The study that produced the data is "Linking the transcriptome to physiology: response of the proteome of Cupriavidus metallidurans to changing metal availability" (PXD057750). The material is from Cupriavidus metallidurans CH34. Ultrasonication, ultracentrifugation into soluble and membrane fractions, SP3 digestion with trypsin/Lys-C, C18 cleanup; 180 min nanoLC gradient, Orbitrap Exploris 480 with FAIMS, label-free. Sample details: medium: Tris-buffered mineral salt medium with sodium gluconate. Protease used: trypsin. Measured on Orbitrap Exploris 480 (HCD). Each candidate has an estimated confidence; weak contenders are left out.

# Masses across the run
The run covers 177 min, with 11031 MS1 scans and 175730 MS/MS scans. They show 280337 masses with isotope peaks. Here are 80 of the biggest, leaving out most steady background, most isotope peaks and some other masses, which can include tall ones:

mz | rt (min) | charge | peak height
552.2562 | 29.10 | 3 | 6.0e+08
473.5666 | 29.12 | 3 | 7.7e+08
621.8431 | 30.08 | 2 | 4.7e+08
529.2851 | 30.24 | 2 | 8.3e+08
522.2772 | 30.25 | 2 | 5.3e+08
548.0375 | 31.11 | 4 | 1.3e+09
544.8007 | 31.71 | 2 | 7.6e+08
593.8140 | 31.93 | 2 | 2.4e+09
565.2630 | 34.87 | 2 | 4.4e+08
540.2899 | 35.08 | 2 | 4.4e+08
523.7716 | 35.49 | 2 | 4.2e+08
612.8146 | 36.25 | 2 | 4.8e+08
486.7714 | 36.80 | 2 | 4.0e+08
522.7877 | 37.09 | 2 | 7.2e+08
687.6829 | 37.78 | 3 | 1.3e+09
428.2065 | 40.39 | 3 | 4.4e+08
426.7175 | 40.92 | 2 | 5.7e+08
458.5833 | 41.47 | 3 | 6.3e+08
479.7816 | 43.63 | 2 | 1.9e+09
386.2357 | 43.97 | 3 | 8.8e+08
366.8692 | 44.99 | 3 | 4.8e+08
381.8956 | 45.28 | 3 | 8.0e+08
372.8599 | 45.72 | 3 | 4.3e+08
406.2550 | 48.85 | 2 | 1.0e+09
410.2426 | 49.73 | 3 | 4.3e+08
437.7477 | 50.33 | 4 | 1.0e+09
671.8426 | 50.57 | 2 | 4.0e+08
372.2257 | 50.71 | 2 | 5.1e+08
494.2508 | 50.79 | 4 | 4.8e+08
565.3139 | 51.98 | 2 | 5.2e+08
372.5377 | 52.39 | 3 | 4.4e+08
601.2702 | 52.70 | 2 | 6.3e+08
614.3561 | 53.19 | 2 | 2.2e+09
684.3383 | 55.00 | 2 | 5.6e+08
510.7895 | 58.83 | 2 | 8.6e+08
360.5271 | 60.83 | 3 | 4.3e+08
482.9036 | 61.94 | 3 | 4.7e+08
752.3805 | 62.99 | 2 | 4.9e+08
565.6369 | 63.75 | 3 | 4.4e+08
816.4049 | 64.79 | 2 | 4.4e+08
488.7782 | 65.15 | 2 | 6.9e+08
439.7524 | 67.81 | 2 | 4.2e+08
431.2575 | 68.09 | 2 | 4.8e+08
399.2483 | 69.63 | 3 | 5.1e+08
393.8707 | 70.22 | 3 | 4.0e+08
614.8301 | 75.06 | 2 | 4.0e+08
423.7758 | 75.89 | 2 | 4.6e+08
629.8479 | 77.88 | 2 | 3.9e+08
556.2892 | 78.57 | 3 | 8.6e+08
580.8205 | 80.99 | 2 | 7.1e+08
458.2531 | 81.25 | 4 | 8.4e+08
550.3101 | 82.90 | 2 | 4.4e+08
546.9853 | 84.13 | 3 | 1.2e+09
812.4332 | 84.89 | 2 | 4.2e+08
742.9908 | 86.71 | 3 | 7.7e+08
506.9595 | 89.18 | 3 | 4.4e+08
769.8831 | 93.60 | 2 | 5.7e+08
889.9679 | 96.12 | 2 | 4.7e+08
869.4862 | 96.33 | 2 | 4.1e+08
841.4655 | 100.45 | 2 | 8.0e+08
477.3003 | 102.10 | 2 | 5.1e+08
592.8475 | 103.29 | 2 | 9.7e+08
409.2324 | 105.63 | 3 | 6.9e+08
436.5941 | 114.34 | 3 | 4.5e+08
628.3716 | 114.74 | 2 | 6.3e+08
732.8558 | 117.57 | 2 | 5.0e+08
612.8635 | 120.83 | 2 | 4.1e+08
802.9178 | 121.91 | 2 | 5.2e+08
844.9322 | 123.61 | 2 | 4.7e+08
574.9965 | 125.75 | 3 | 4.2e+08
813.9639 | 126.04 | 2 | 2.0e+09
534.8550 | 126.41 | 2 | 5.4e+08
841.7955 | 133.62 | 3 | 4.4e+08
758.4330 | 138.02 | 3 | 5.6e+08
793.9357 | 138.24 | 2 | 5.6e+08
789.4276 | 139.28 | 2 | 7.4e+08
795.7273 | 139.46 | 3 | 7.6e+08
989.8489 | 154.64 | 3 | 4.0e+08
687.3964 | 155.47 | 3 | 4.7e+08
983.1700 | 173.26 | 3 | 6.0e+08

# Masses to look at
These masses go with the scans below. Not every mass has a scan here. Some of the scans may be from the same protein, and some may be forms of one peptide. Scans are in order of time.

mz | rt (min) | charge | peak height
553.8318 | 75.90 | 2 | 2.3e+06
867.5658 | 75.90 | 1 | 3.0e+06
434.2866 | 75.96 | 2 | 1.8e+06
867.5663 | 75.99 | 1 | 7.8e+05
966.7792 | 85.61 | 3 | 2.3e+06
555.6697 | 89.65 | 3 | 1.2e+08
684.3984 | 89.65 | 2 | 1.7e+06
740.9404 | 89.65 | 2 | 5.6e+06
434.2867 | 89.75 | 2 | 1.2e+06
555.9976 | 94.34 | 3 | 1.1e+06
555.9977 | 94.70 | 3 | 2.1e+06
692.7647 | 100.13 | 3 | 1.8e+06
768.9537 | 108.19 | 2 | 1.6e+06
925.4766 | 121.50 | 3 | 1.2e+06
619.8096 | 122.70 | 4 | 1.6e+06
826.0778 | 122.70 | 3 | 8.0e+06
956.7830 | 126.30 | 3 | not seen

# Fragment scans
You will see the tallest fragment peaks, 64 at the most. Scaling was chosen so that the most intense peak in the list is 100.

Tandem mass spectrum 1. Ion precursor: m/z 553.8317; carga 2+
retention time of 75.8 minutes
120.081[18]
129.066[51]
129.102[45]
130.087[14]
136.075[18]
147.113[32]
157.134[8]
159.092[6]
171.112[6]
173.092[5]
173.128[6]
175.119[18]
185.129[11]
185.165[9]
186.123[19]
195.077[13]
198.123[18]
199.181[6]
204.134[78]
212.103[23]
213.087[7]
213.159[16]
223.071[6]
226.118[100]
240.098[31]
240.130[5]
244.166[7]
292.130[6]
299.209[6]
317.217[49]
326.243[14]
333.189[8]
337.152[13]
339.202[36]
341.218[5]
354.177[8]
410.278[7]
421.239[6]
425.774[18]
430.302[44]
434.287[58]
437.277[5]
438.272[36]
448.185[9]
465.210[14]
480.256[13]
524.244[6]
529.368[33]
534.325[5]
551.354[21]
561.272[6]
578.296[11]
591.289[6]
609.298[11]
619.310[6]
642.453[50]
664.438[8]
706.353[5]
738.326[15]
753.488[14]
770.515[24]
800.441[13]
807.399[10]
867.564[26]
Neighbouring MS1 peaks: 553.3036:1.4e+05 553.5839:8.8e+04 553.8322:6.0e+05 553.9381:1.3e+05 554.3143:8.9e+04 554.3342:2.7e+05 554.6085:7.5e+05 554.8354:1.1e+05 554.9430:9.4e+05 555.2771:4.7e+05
Possible peptides: {"[-18.0106]-EQPQLVILGK": "75%", "other": "25%"}
Assignments:
147.113,y1
204.134,y2
317.217,y3
430.302,y4
529.368,y5
642.453,y6
770.515,y7
867.564,y8
434.287,y8 2+
240.098,b2
337.152,b3
465.210,b4
578.296,b5
129.102,y1-H2O
130.087,y1-NH3
186.123,y2-H2O
299.209,y3-H2O
753.488,y7-NH3
425.774,y8-NH3 2+
223.071,b2-NH3
448.185,b4-NH3
561.272,b5-NH3
212.103,a2
171.112,int. LG
185.165,int. LV-CO
198.123,int. QP-CO
213.159,int. LV
226.118,int. QP
326.243,int. LVI
339.202,int. PQL
341.218,int. QLV
354.177,int. QPQ
438.272,int. PQLV
551.354,int. PQLVI
664.438,int. PQLVIL

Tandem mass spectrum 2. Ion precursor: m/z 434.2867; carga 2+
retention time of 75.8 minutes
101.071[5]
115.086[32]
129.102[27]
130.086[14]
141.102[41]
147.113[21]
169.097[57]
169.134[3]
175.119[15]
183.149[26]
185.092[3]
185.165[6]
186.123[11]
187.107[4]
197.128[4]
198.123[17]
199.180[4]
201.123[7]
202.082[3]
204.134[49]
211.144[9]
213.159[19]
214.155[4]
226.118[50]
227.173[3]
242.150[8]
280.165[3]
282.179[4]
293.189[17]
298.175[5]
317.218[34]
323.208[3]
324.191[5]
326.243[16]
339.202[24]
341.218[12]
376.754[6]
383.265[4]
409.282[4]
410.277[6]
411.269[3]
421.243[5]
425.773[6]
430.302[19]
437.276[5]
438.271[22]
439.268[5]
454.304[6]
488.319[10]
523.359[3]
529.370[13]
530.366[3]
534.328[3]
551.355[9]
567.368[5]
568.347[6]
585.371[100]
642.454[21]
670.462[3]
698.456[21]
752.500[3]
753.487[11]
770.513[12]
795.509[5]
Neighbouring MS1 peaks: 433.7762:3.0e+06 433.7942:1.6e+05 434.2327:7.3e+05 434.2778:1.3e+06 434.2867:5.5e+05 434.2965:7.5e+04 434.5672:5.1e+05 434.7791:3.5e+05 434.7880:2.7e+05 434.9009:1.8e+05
Possible peptides: {"PQLVILGK": "99%"}
Assignments:
147.113,y1
204.134,y2
317.218,y3
430.302,y4
529.370,y5
642.454,y6
770.513,y7
226.118,b2
339.202,b3
438.271,b4
551.355,b5
129.102,y1-H2O
130.086,y1-NH3
186.123,y2-H2O
187.107,y2-NH3
753.487,y7-NH3
421.243,b4-NH3
534.328,b5-NH3
198.123,a2
410.277,a4
523.359,a5
425.773,p-NH3 2+
326.243,int. LVI
341.218,int. QLV
383.265,int. VILG
454.304,int. QLVI
101.071,imm Q

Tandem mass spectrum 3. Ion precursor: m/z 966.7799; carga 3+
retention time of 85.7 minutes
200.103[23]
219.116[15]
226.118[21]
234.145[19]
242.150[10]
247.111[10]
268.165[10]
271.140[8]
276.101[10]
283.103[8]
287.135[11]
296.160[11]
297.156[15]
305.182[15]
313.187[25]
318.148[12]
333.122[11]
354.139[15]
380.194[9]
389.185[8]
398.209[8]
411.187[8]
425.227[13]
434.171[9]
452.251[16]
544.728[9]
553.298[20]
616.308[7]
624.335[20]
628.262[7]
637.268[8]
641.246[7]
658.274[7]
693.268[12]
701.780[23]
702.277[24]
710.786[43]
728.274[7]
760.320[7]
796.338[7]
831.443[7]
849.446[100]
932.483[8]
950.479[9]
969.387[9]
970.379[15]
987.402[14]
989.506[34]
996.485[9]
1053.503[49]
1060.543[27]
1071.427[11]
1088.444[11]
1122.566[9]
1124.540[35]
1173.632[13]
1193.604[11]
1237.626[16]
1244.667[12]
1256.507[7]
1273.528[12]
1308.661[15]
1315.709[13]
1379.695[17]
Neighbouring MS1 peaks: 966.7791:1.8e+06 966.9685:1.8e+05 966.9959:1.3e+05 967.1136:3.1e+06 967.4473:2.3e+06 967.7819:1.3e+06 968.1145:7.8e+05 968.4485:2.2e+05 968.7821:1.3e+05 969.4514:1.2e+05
Possible peptides: {"QAIDDDSNQTGQM[+15.9949]VAALAGM[+15.9949]PQATFASK": "99%"}
Assignments:
234.145,y2
305.182,y3
452.251,y4
553.298,y5
624.335,y6
849.446,y8
425.227,y8 2+
996.485,y9
1053.503,y10
1124.540,y11
1237.626,y12
1308.661,y13
1379.695,y14
200.103,b2
313.187,b3
658.274,b6
987.402,b9
1088.444,b10
1273.528,b12
831.443,y8-H2O
932.483,y9-CH4SO
989.506,y10-CH4SO
1060.543,y11-CH4SO
1173.632,y12-CH4SO
1244.667,y13-CH4SO
1315.709,y14-CH4SO
296.160,b3-NH3
411.187,b4-NH3
641.246,b6-NH3
728.274,b7-NH3
969.387,b9-H2O
970.379,b9-NH3
1071.427,b10-NH3
1256.507,b12-NH3
219.116,int. M[+15.9949]V-CO
226.118,int. PQ
242.150,int. VAA
247.111,int. M[+15.9949]V
276.101,int. QM[+15.9949]
287.135,int. QTG
297.156,int. PQA
318.148,int. M[+15.9949]VA
333.122,int. GQM[+15.9949]
389.185,int. M[+15.9949]VAA
434.171,int. TGQM[+15.9949]
616.308,int. PQATFA

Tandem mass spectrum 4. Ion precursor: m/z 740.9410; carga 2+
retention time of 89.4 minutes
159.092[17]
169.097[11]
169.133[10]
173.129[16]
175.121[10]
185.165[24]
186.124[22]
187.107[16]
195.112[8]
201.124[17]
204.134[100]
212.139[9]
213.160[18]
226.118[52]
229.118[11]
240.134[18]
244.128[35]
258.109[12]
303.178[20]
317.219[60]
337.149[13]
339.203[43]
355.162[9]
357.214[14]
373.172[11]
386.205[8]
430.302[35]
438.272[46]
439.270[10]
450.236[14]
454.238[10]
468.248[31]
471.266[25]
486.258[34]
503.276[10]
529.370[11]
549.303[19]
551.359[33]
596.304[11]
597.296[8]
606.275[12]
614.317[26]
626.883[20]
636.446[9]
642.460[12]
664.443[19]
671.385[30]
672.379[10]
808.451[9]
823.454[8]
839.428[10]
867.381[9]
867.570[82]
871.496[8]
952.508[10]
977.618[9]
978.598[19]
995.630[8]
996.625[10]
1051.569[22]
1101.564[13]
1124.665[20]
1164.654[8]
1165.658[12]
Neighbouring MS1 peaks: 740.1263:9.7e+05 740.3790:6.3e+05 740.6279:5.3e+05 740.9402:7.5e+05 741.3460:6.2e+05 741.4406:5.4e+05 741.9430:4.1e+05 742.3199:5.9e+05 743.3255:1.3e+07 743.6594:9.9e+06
Against scan 2, this peptide measures about 613.31 Da heavier. The peaks in common include that scan's y2, y3, y4, y5 and y6. Moved by the same mass: scan 2's b2 to 839.428 (b7 here), b3 to 952.508 (b8 here), b4 to 1051.569 (b9 here), b5 to 1164.654 (b10 here).
Possible peptides: {"IDKEQPQLVILGK": "99%"}
Assignments:
204.134,y2
317.219,y3
430.302,y4
529.370,y5
642.460,y6
867.570,y8
995.630,y9
1124.665,y10
626.883,y11 2+
229.118,b2
357.214,b3
486.258,b4
614.317,b5
839.428,b7
952.508,b8
1051.569,b9
1164.654,b10
186.124,y2-H2O
187.107,y2-NH3
978.598,y9-NH3
339.203,b3-H2O
468.248,b4-H2O
596.304,b5-H2O
597.296,b5-NH3
201.124,a2
185.165,int. LV-CO
213.160,int. LV
226.118,int. QP
244.128,int. DK
258.109,int. EQ
337.149,int. EQP-H2O
355.162,int. EQP
373.172,int. DKE
386.205,int. KEQ
438.272,int. PQLV
551.359,int. PQLVI
664.443,int. PQLVIL

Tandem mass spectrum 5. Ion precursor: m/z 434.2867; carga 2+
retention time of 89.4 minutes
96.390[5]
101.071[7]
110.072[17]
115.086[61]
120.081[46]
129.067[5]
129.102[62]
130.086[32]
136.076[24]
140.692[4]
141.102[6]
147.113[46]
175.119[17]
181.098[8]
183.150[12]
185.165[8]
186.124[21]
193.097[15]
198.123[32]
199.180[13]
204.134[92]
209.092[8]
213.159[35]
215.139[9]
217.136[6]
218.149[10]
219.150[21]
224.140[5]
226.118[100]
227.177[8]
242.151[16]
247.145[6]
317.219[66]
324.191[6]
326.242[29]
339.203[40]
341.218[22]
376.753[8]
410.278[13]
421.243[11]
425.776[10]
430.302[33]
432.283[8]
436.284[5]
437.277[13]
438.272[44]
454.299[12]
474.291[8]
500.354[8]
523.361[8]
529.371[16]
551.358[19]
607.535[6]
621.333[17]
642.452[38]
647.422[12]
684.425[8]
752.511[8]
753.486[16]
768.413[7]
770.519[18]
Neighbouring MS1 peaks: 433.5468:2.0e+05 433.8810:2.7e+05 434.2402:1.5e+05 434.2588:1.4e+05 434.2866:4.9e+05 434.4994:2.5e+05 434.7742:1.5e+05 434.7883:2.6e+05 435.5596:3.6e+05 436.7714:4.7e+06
Same precursor as scan 2, but 14 min later. The peaks in common include scan 2's b5, y1, y2, y3, y4, y5, y6 and y7.
Possible peptides: {"PQLVILGK": "99%"}
Assignments:
147.113,y1
204.134,y2
317.219,y3
430.302,y4
529.371,y5
642.452,y6
770.519,y7
226.118,b2
339.203,b3
438.272,b4
551.358,b5
129.102,y1-H2O
130.086,y1-NH3
186.124,y2-H2O
753.486,y7-NH3
209.092,b2-NH3
421.243,b4-NH3
198.123,a2
410.278,a4
523.361,a5
425.776,p-NH3 2+
185.165,int. LV-CO
199.180,int. IL-CO
213.159,int. LV
227.177,int. IL
242.151,int. QL
326.242,int. LVI
341.218,int. QLV
454.299,int. QLVI
101.071,imm Q

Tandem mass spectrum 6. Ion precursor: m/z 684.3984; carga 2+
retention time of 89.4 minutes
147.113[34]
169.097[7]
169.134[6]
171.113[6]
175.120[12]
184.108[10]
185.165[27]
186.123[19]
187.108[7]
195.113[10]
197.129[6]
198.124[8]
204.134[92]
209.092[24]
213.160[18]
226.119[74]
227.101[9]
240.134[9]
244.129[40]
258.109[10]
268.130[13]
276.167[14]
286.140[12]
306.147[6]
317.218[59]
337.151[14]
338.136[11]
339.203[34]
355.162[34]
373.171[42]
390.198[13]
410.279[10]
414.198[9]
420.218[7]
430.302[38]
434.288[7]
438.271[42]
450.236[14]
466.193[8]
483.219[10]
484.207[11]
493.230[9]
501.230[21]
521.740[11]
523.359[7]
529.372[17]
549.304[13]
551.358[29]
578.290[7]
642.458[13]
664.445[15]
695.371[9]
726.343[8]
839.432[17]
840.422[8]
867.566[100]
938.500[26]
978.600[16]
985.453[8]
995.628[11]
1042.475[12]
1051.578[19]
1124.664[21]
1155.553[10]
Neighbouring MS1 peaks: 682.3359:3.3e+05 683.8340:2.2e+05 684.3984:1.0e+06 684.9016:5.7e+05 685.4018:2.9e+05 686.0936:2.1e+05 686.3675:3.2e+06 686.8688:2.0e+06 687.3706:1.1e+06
Against scan 4, this peptide measures about 113.09 Da lighter. The two peak together, so the shorter may have broken off the longer in the ion source. The peaks in common include scan 4's y2, y3, y4, y5, y6, y8, y9 and y10. Shifted by that mass: scan 4's b3 to 244.129 (b2 here), b4 to 373.171 (b3 here), b5 to 501.230 (b4 here), b7 to 726.343 (b6 here), b8 to 839.432 (b7 here).
Possible peptides: {"DKEQPQLVILGK": "99%"}
Assignments:
147.113,y1
204.134,y2
317.218,y3
430.302,y4
529.372,y5
642.458,y6
867.566,y8
434.288,y8 2+
995.628,y9
1124.664,y10
244.129,b2
373.171,b3
501.230,b4
726.343,b6
839.432,b7
420.218,b7 2+
938.500,b8
1051.578,b9
186.123,y2-H2O
187.108,y2-NH3
978.600,y9-NH3
226.119,b2-H2O
227.101,b2-NH3
355.162,b3-H2O
483.219,b4-H2O
484.207,b4-NH3
171.113,int. LG
185.165,int. LV-CO
213.160,int. LV
258.109,int. EQ
339.203,int. PQL
438.271,int. PQLV
551.358,int. PQLVI

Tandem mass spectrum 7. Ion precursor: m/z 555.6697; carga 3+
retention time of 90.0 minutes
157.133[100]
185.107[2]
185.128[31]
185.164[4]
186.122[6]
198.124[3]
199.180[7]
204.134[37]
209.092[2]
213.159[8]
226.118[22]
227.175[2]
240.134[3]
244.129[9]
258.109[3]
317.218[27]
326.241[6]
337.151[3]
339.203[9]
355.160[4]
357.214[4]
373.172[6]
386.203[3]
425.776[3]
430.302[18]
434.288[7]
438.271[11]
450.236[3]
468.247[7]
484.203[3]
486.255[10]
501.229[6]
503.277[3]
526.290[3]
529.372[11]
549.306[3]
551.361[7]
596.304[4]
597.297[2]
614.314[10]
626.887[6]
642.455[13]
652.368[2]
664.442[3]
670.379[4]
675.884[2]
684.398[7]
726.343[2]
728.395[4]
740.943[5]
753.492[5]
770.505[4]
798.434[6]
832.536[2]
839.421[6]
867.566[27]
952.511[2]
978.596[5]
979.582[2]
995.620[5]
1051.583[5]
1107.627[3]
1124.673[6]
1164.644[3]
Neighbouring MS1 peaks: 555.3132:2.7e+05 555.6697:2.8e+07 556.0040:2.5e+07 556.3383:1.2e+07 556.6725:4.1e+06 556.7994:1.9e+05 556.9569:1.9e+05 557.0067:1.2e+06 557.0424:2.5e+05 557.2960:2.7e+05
Relative to scan 4, this peptide measures about 184.12 Da heavier. The two peak together, so the shorter may have broken off the longer in the ion source. The peaks in common include scan 4's y3, y4, y5, y6, y8, y9, y10 and y11 2+. Moved by the same mass: that scan's b4 to 670.379 (b6 here), b5 to 798.434 (b7 here).
Possible peptides: {"ALIDKEQPQLVILGK": "99%"}
Assignments:
204.134,y2
317.218,y3
430.302,y4
529.372,y5
642.455,y6
770.505,y7
867.566,y8
434.288,y8 2+
995.620,y9
1124.673,y10
626.887,y11 2+
684.398,y12 2+
740.943,y13 2+
185.128,b2
670.379,b6
798.434,b7
186.122,y2-H2O
753.492,y7-NH3
425.776,y8-NH3 2+
978.596,y9-NH3
1107.627,y10-NH3
675.884,y12-NH3 2+
652.368,b6-H2O
503.277,b9-H2O 2+
157.133,a2
185.164,int. LV-CO
198.124,int. QP-CO
199.180,int. LI-CO
213.159,int. LV
226.118,int. QP
227.175,int. LI
244.129,int. DK
258.109,int. EQ
326.241,int. LVI
337.151,int. EQP-H2O
339.203,int. PQL
355.160,int. EQP
357.214,int. IDK
373.172,int. DKE
386.203,int. KEQ
438.271,int. PQLV
486.255,int. IDKE
501.229,int. DKEQ
664.442,int. PQLVIL

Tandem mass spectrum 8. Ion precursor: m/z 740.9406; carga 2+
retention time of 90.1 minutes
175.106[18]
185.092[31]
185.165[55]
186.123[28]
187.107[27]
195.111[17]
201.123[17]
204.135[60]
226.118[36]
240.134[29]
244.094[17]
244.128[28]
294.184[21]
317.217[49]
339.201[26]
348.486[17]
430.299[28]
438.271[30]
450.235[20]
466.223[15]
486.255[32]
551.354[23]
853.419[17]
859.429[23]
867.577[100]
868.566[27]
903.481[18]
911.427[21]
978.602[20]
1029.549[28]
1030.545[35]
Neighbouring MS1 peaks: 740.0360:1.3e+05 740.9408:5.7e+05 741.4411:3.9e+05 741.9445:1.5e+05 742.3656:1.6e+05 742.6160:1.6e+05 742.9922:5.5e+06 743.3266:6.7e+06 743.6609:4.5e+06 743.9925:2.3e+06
Same precursor as scan 4. Recurring here: that scan's b4, y2, y3, y4 and y8.
Possible peptides: {"IDKEQPQLVILGK": "90%"}
Assignments:
204.135,y2
317.217,y3
430.299,y4
867.577,y8
486.255,b4
186.123,y2-H2O
187.107,y2-NH3
978.602,y9-NH3
339.201,b3-H2O
201.123,a2
438.271,int. PQLV
551.354,int. PQLVI

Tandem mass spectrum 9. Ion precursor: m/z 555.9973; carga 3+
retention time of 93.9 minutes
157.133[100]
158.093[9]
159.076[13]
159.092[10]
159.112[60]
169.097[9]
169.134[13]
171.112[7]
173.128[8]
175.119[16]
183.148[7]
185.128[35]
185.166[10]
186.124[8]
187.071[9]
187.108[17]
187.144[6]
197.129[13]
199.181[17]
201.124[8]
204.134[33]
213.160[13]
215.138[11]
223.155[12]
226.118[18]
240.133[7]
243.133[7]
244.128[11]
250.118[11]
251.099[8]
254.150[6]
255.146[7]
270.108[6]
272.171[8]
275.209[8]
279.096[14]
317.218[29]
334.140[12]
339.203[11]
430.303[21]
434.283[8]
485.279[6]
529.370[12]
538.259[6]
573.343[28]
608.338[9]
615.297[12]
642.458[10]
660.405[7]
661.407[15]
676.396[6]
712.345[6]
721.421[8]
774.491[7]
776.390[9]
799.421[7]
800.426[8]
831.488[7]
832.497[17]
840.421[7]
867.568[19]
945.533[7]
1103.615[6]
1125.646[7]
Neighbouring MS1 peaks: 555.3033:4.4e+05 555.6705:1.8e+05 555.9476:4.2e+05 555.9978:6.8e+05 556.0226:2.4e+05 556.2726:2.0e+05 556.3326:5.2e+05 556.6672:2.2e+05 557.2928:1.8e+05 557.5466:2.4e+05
Relative to scan 7, this peptide measures about 0.98 Da heavier. The peaks in common include that scan's b2, y2, y3, y4, y5, y6, y8 and y8 2+. Shifted by that mass: scan 7's b7 to 799.421, y10 to 1125.646.
Possible peptides: {"ALIDKEQ[+0.9840]PQLVILGK": "95%"}
Assignments:
204.134,y2
317.218,y3
159.112,y3 2+
430.303,y4
529.370,y5
642.458,y6
867.568,y8
434.283,y8 2+
1125.646,y10
185.128,b2
799.421,b7
186.124,y2-H2O
187.108,y2-NH3
157.133,a2
171.112,int. LG
185.166,int. LV-CO
213.160,int. LV
226.118,int. PQ
244.128,int. DK
339.203,int. PQL

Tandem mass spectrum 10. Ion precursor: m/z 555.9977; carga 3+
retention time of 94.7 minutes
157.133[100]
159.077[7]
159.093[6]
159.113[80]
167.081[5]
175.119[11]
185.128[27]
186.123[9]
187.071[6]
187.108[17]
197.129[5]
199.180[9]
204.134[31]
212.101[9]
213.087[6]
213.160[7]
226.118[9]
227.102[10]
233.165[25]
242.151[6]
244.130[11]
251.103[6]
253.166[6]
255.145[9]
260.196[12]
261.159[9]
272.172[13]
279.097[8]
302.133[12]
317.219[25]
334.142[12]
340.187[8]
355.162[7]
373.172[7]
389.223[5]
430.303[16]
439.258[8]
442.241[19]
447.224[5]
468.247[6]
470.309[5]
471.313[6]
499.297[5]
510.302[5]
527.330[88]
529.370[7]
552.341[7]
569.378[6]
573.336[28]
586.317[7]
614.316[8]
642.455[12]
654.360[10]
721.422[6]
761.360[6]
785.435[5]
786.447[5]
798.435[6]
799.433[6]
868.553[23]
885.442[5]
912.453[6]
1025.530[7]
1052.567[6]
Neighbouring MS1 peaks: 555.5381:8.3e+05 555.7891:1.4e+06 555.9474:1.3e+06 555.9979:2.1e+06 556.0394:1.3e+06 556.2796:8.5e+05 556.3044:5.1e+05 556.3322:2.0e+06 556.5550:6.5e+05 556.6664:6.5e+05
Same precursor as scan 9. A modification may sit on another residue here, which would move the fragments between the two sites. Recurring here: scan 9's b2, y2, y3, y3 2+, y4, y5 and y6.
Possible peptides: {"ALIDKEQPQ[+0.9840]LVILGK": "98%"}
Assignments:
204.134,y2
317.219,y3
159.113,y3 2+
430.303,y4
529.370,y5
642.455,y6
868.553,y8
185.128,b2
798.435,b7
186.123,y2-H2O
187.108,y2-NH3
157.133,a2
340.187,int. PQ[+0.9840]L
355.162,int. EQP
373.172,int. DKE
439.258,int. PQ[+0.9840]LV
468.247,int. QPQ[+0.9840]L
552.341,int. PQ[+0.9840]LVI
799.433,b7 M+1

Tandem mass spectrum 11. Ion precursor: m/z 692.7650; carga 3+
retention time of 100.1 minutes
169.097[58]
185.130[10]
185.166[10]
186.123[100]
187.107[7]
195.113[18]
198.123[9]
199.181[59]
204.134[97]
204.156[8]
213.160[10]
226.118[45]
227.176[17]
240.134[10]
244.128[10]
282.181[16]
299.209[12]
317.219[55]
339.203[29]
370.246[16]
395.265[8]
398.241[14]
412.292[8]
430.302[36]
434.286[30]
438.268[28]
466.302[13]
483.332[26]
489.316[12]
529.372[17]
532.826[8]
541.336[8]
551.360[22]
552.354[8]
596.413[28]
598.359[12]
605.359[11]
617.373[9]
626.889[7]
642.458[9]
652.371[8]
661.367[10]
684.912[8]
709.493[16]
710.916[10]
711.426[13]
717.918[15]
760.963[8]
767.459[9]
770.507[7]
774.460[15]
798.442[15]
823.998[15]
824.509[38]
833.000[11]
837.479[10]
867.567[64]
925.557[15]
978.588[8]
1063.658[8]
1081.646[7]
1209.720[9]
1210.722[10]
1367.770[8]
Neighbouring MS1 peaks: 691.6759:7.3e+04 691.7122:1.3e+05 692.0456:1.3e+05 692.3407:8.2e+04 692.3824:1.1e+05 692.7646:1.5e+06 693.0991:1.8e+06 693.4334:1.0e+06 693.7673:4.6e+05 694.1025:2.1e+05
Relative to scan 7, this peptide measures about 411.29 Da heavier. Shared peaks include scan 7's y3, y4, y5, y6, y7, y8, y8 2+ and y11 2+. Shifted by that mass: that scan's b2 to 596.413 (b5 here), b6 to 1081.646 (b9 here), b7 to 1209.720 (b10 here).
Possible peptides: {"LLK[+57.0215]ALIDKEQPQLVILGK": "90%"}
Assignments:
204.134,y2
317.219,y3
430.302,y4
529.372,y5
642.458,y6
770.507,y7
867.567,y8
434.286,y8 2+
626.889,y11 2+
1367.770,y12
833.000,y15 2+
925.557,y16 2+
617.373,y16 3+
227.176,b2
412.292,b3
483.332,b4
596.413,b5
709.493,b6
1081.646,b9
541.336,b9 2+
1209.720,b10
605.359,b10 2+
717.918,b12 2+
774.460,b13 2+
823.998,b14 2+
186.123,y2-H2O
187.107,y2-NH3
299.209,y3-H2O
978.588,y9-NH3
395.265,b3-NH3
466.302,b4-NH3
1063.658,b9-H2O
532.826,b9-NH3 2+
199.181,a2
185.130,int. AL
185.166,int. LV-CO
198.123,int. QP-CO
213.160,int. LV
226.118,int. QP
244.128,int. DK
339.203,int. PQL
370.246,int. LK[+57.0215]A
438.268,int. PQLV
1210.722,b10 M+1

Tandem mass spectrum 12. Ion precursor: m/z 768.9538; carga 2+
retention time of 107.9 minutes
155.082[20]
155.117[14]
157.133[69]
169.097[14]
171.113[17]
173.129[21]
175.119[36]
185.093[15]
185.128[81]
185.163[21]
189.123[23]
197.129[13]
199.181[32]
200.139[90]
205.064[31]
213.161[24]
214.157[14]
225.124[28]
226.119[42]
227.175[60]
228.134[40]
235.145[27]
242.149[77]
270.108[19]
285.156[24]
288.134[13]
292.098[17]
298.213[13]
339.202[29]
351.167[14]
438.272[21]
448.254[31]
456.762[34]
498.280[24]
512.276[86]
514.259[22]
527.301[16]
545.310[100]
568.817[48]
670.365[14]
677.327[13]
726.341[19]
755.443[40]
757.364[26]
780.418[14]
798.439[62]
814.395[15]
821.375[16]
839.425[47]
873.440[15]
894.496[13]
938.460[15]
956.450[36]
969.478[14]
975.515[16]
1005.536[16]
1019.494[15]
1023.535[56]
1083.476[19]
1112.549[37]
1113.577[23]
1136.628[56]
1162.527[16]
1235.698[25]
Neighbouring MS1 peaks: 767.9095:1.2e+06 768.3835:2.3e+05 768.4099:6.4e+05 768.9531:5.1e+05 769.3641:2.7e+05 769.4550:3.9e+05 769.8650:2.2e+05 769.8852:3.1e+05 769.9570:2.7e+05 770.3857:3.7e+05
Compared with scan 7, the neutral mass is about 128.09 Da lighter. Shared peaks include that scan's b2 and b7. Moved by the same mass: scan 7's y3 to 189.123 (y2 here).
Possible peptides: {"ALIDKEQPQLVILG": "99%"}
Assignments:
189.123,y2
185.128,b2
298.213,b3
798.439,b7
448.254,b8 2+
1023.535,b9
512.276,b9 2+
1136.628,b10
568.817,b10 2+
1235.698,b11
171.113,y2-H2O
780.418,b7-H2O
1005.536,b9-H2O
157.133,a2
339.202,int. PQL
438.272,int. PQLV

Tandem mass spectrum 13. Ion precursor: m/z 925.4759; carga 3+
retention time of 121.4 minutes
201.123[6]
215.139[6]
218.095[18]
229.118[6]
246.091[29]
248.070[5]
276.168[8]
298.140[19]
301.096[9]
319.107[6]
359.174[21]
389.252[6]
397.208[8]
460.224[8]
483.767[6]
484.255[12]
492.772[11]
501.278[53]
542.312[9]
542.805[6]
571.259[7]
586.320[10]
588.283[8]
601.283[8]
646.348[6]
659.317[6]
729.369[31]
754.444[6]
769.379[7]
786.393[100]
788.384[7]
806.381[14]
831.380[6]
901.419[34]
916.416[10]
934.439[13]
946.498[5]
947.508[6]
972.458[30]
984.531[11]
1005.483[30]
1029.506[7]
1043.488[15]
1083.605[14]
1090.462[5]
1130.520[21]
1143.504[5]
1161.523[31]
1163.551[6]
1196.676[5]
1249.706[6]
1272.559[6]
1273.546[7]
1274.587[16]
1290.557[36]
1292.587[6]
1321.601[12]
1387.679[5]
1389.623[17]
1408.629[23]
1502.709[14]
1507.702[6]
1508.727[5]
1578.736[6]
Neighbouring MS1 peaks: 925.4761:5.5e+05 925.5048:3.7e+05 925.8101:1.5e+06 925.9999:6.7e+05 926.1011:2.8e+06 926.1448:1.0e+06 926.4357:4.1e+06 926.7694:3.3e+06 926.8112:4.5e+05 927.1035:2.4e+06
Possible peptides: {"LK[+57.0215]EAGVVTEVIAVSC[+57.0215]GVAQC[+57.0215]QETLR": "60%", "[+57.0215]-LKEAGVVTEVIAVSC[+57.0215]GVAQC[+57.0215]QETLR": "10%", "other": "30%"}
Assignments for the first candidate:
389.252,y3
646.348,y5
806.381,y6
934.439,y7
1005.483,y8
1321.601,y11
1408.629,y12
1507.702,y13
1578.736,y14
754.444,b7
984.531,b9
492.772,b9 2+
1083.605,b10
542.312,b10 2+
1196.676,b11
483.767,b9-H2O 2+
484.255,b9-NH3 2+
1249.706,b12-H2O

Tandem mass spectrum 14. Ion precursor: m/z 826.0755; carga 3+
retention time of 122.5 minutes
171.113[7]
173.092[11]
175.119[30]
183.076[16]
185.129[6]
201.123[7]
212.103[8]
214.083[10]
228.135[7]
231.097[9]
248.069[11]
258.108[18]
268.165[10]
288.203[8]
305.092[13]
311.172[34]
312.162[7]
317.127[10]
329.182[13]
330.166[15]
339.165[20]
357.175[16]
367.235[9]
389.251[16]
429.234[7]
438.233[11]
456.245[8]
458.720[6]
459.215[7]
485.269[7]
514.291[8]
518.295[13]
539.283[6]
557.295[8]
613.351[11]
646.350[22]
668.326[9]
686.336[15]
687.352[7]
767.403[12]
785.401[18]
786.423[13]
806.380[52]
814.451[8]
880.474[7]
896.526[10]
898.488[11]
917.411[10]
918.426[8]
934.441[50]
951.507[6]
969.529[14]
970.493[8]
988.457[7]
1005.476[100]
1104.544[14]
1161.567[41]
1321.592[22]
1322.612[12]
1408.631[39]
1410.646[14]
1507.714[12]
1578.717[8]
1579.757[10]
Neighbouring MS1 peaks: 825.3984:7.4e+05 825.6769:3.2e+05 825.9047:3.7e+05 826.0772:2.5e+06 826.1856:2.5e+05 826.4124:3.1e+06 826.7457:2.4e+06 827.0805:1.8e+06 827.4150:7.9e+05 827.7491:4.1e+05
Possible peptides: {"EAGVVTEVIAVSC[+57.0215]GVAQC[+57.0215]QETLR": "99%"}
Assignments:
175.119,y1
288.203,y2
389.251,y3
518.295,y4
646.350,y5
806.380,y6
934.441,y7
1005.476,y8
1104.544,y9
1161.567,y10
1321.592,y11
1408.631,y12
1507.714,y13
258.108,b3
357.175,b4
456.245,b5
557.295,b6
686.336,b7
785.401,b8
898.488,b9
969.529,b10
917.411,y7-NH3
458.720,y7-H2O 2+
459.215,y7-NH3 2+
988.457,y8-NH3
183.076,b2-H2O
339.165,b4-H2O
438.233,b5-H2O
539.283,b6-H2O
668.326,b7-H2O
880.474,b9-H2O
951.507,b10-H2O
173.092,a2
329.182,a4
171.113,int. AV
185.129,int. IA
201.123,int. VT
228.135,int. AGV
231.097,int. TE
248.069,int. SC[+57.0215]
305.092,int. SC[+57.0215]G
317.127,int. C[+57.0215]GV
330.166,int. VTE
429.234,int. VVTE

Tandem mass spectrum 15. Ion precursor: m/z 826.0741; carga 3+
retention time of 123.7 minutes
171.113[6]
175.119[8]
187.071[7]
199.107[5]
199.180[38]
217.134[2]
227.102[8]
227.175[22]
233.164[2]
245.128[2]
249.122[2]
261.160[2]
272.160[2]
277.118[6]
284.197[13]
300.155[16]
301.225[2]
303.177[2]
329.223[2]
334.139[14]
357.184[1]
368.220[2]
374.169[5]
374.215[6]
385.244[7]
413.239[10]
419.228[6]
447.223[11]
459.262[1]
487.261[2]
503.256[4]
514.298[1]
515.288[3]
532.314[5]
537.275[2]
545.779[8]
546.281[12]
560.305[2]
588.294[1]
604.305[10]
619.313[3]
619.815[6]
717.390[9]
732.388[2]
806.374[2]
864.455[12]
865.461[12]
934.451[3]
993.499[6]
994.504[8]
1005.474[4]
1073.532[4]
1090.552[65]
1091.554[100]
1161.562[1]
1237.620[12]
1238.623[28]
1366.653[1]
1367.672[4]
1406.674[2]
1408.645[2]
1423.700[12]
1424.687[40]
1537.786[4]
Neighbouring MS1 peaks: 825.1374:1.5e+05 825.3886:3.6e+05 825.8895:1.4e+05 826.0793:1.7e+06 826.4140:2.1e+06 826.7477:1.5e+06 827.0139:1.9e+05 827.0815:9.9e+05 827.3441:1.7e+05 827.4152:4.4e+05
The same precursor as scan 14. The peaks in common include that scan's b4, y1, y6, y7, y8, y10 and y12.
Possible peptides: {"EAGVVTEVIAVSC[+57.0215]GVAQC[+57.0215]QETLR": "90%"}
Assignments:
175.119,y1
806.374,y6
934.451,y7
1005.474,y8
1161.562,y10
1408.645,y12
357.184,b4
Apparently also in the isolation window: ILGEFPEFLTEAQR (2+), giving b2 227.175, b3 284.197, y2 303.177, y3 374.215, b4 413.239, y4 503.256, b5 560.305, y5 604.305, y6 717.390, y7 864.455, y8 993.499, y9 1090.552, y10 1237.620

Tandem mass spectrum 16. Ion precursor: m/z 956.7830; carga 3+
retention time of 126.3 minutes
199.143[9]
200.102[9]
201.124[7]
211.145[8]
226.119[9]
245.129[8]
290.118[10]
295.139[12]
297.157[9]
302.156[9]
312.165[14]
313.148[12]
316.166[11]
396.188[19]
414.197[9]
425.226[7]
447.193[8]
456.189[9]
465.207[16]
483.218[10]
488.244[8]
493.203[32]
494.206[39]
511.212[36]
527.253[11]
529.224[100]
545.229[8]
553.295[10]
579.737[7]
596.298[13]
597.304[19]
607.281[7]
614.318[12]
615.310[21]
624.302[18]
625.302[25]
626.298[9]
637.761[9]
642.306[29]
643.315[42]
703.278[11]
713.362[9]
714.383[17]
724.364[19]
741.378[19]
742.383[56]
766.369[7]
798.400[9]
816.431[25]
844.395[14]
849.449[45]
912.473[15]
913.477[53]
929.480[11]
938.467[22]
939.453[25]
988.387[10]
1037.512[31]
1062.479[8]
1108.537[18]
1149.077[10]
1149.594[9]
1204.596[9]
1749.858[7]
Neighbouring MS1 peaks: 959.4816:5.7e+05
Possible peptides: {"QAIDDDSN[+0.9840]QTGQMVAALAGMPQATFASK as its M+1 isotope": "45%", "QAIDDDSNQ[+0.9840]TGQMVAALAGMPQATFASK as its M+1 isotope": "10%", "other": "45%"}
Assignments for the first candidate:
553.295,y5
849.449,y8
425.226,y8 2+
1037.512,y10
1108.537,y11
200.102,b2
988.387,b9
1204.596,y12-NH3

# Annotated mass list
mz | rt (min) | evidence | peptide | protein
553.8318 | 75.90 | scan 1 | [-18.0106]-EQPQLVILGK (uncertain) | etfB, if the peptide is right
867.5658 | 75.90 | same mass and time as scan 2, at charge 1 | PQLVILGK | etfB
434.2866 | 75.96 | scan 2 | PQLVILGK | etfB
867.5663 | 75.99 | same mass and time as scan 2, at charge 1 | PQLVILGK | etfB
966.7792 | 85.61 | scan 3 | QAIDDDSNQTGQM[+15.9949]VAALAGM[+15.9949]PQATFASK | etfB
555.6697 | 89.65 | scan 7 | ALIDKEQPQLVILGK | etfB
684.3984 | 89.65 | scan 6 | DKEQPQLVILGK | etfB
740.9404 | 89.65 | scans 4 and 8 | IDKEQPQLVILGK | etfB
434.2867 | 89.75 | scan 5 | PQLVILGK | etfB
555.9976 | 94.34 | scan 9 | ALIDKEQ[+0.9840]PQLVILGK | etfB
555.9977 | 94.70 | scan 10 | ALIDKEQPQ[+0.9840]LVILGK | etfB
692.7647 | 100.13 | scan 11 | LLK[+57.0215]ALIDKEQPQLVILGK | etfB
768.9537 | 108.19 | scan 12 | ALIDKEQPQLVILG | etfB
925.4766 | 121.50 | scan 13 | LK[+57.0215]EAGVVTEVIAVSC[+57.0215]GVAQC[+57.0215]QETLR (uncertain) | etfB, if the peptide is right
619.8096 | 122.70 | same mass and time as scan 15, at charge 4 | EAGVVTEVIAVSC[+57.0215]GVAQC[+57.0215]QETLR | etfB
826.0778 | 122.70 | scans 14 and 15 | EAGVVTEVIAVSC[+57.0215]GVAQC[+57.0215]QETLR | etfB
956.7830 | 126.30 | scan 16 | QAIDDDSN[+0.9840]QTGQMVAALAGMPQATFASK as its M+1 isotope (only a guess) | etfB, if the peptide is right

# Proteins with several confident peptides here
- Scans 2, 3, 4, 5, 6, 7, 8, 9, 10, 11, 12, 14 and 15: 8 peptides of Electron transfer flavoprotein subunit beta (etfB, Q1LQF3). These scans cover residues 69-91 and 118-163 of its 267 residues. Scans 1, 13 and 16 may belong here too.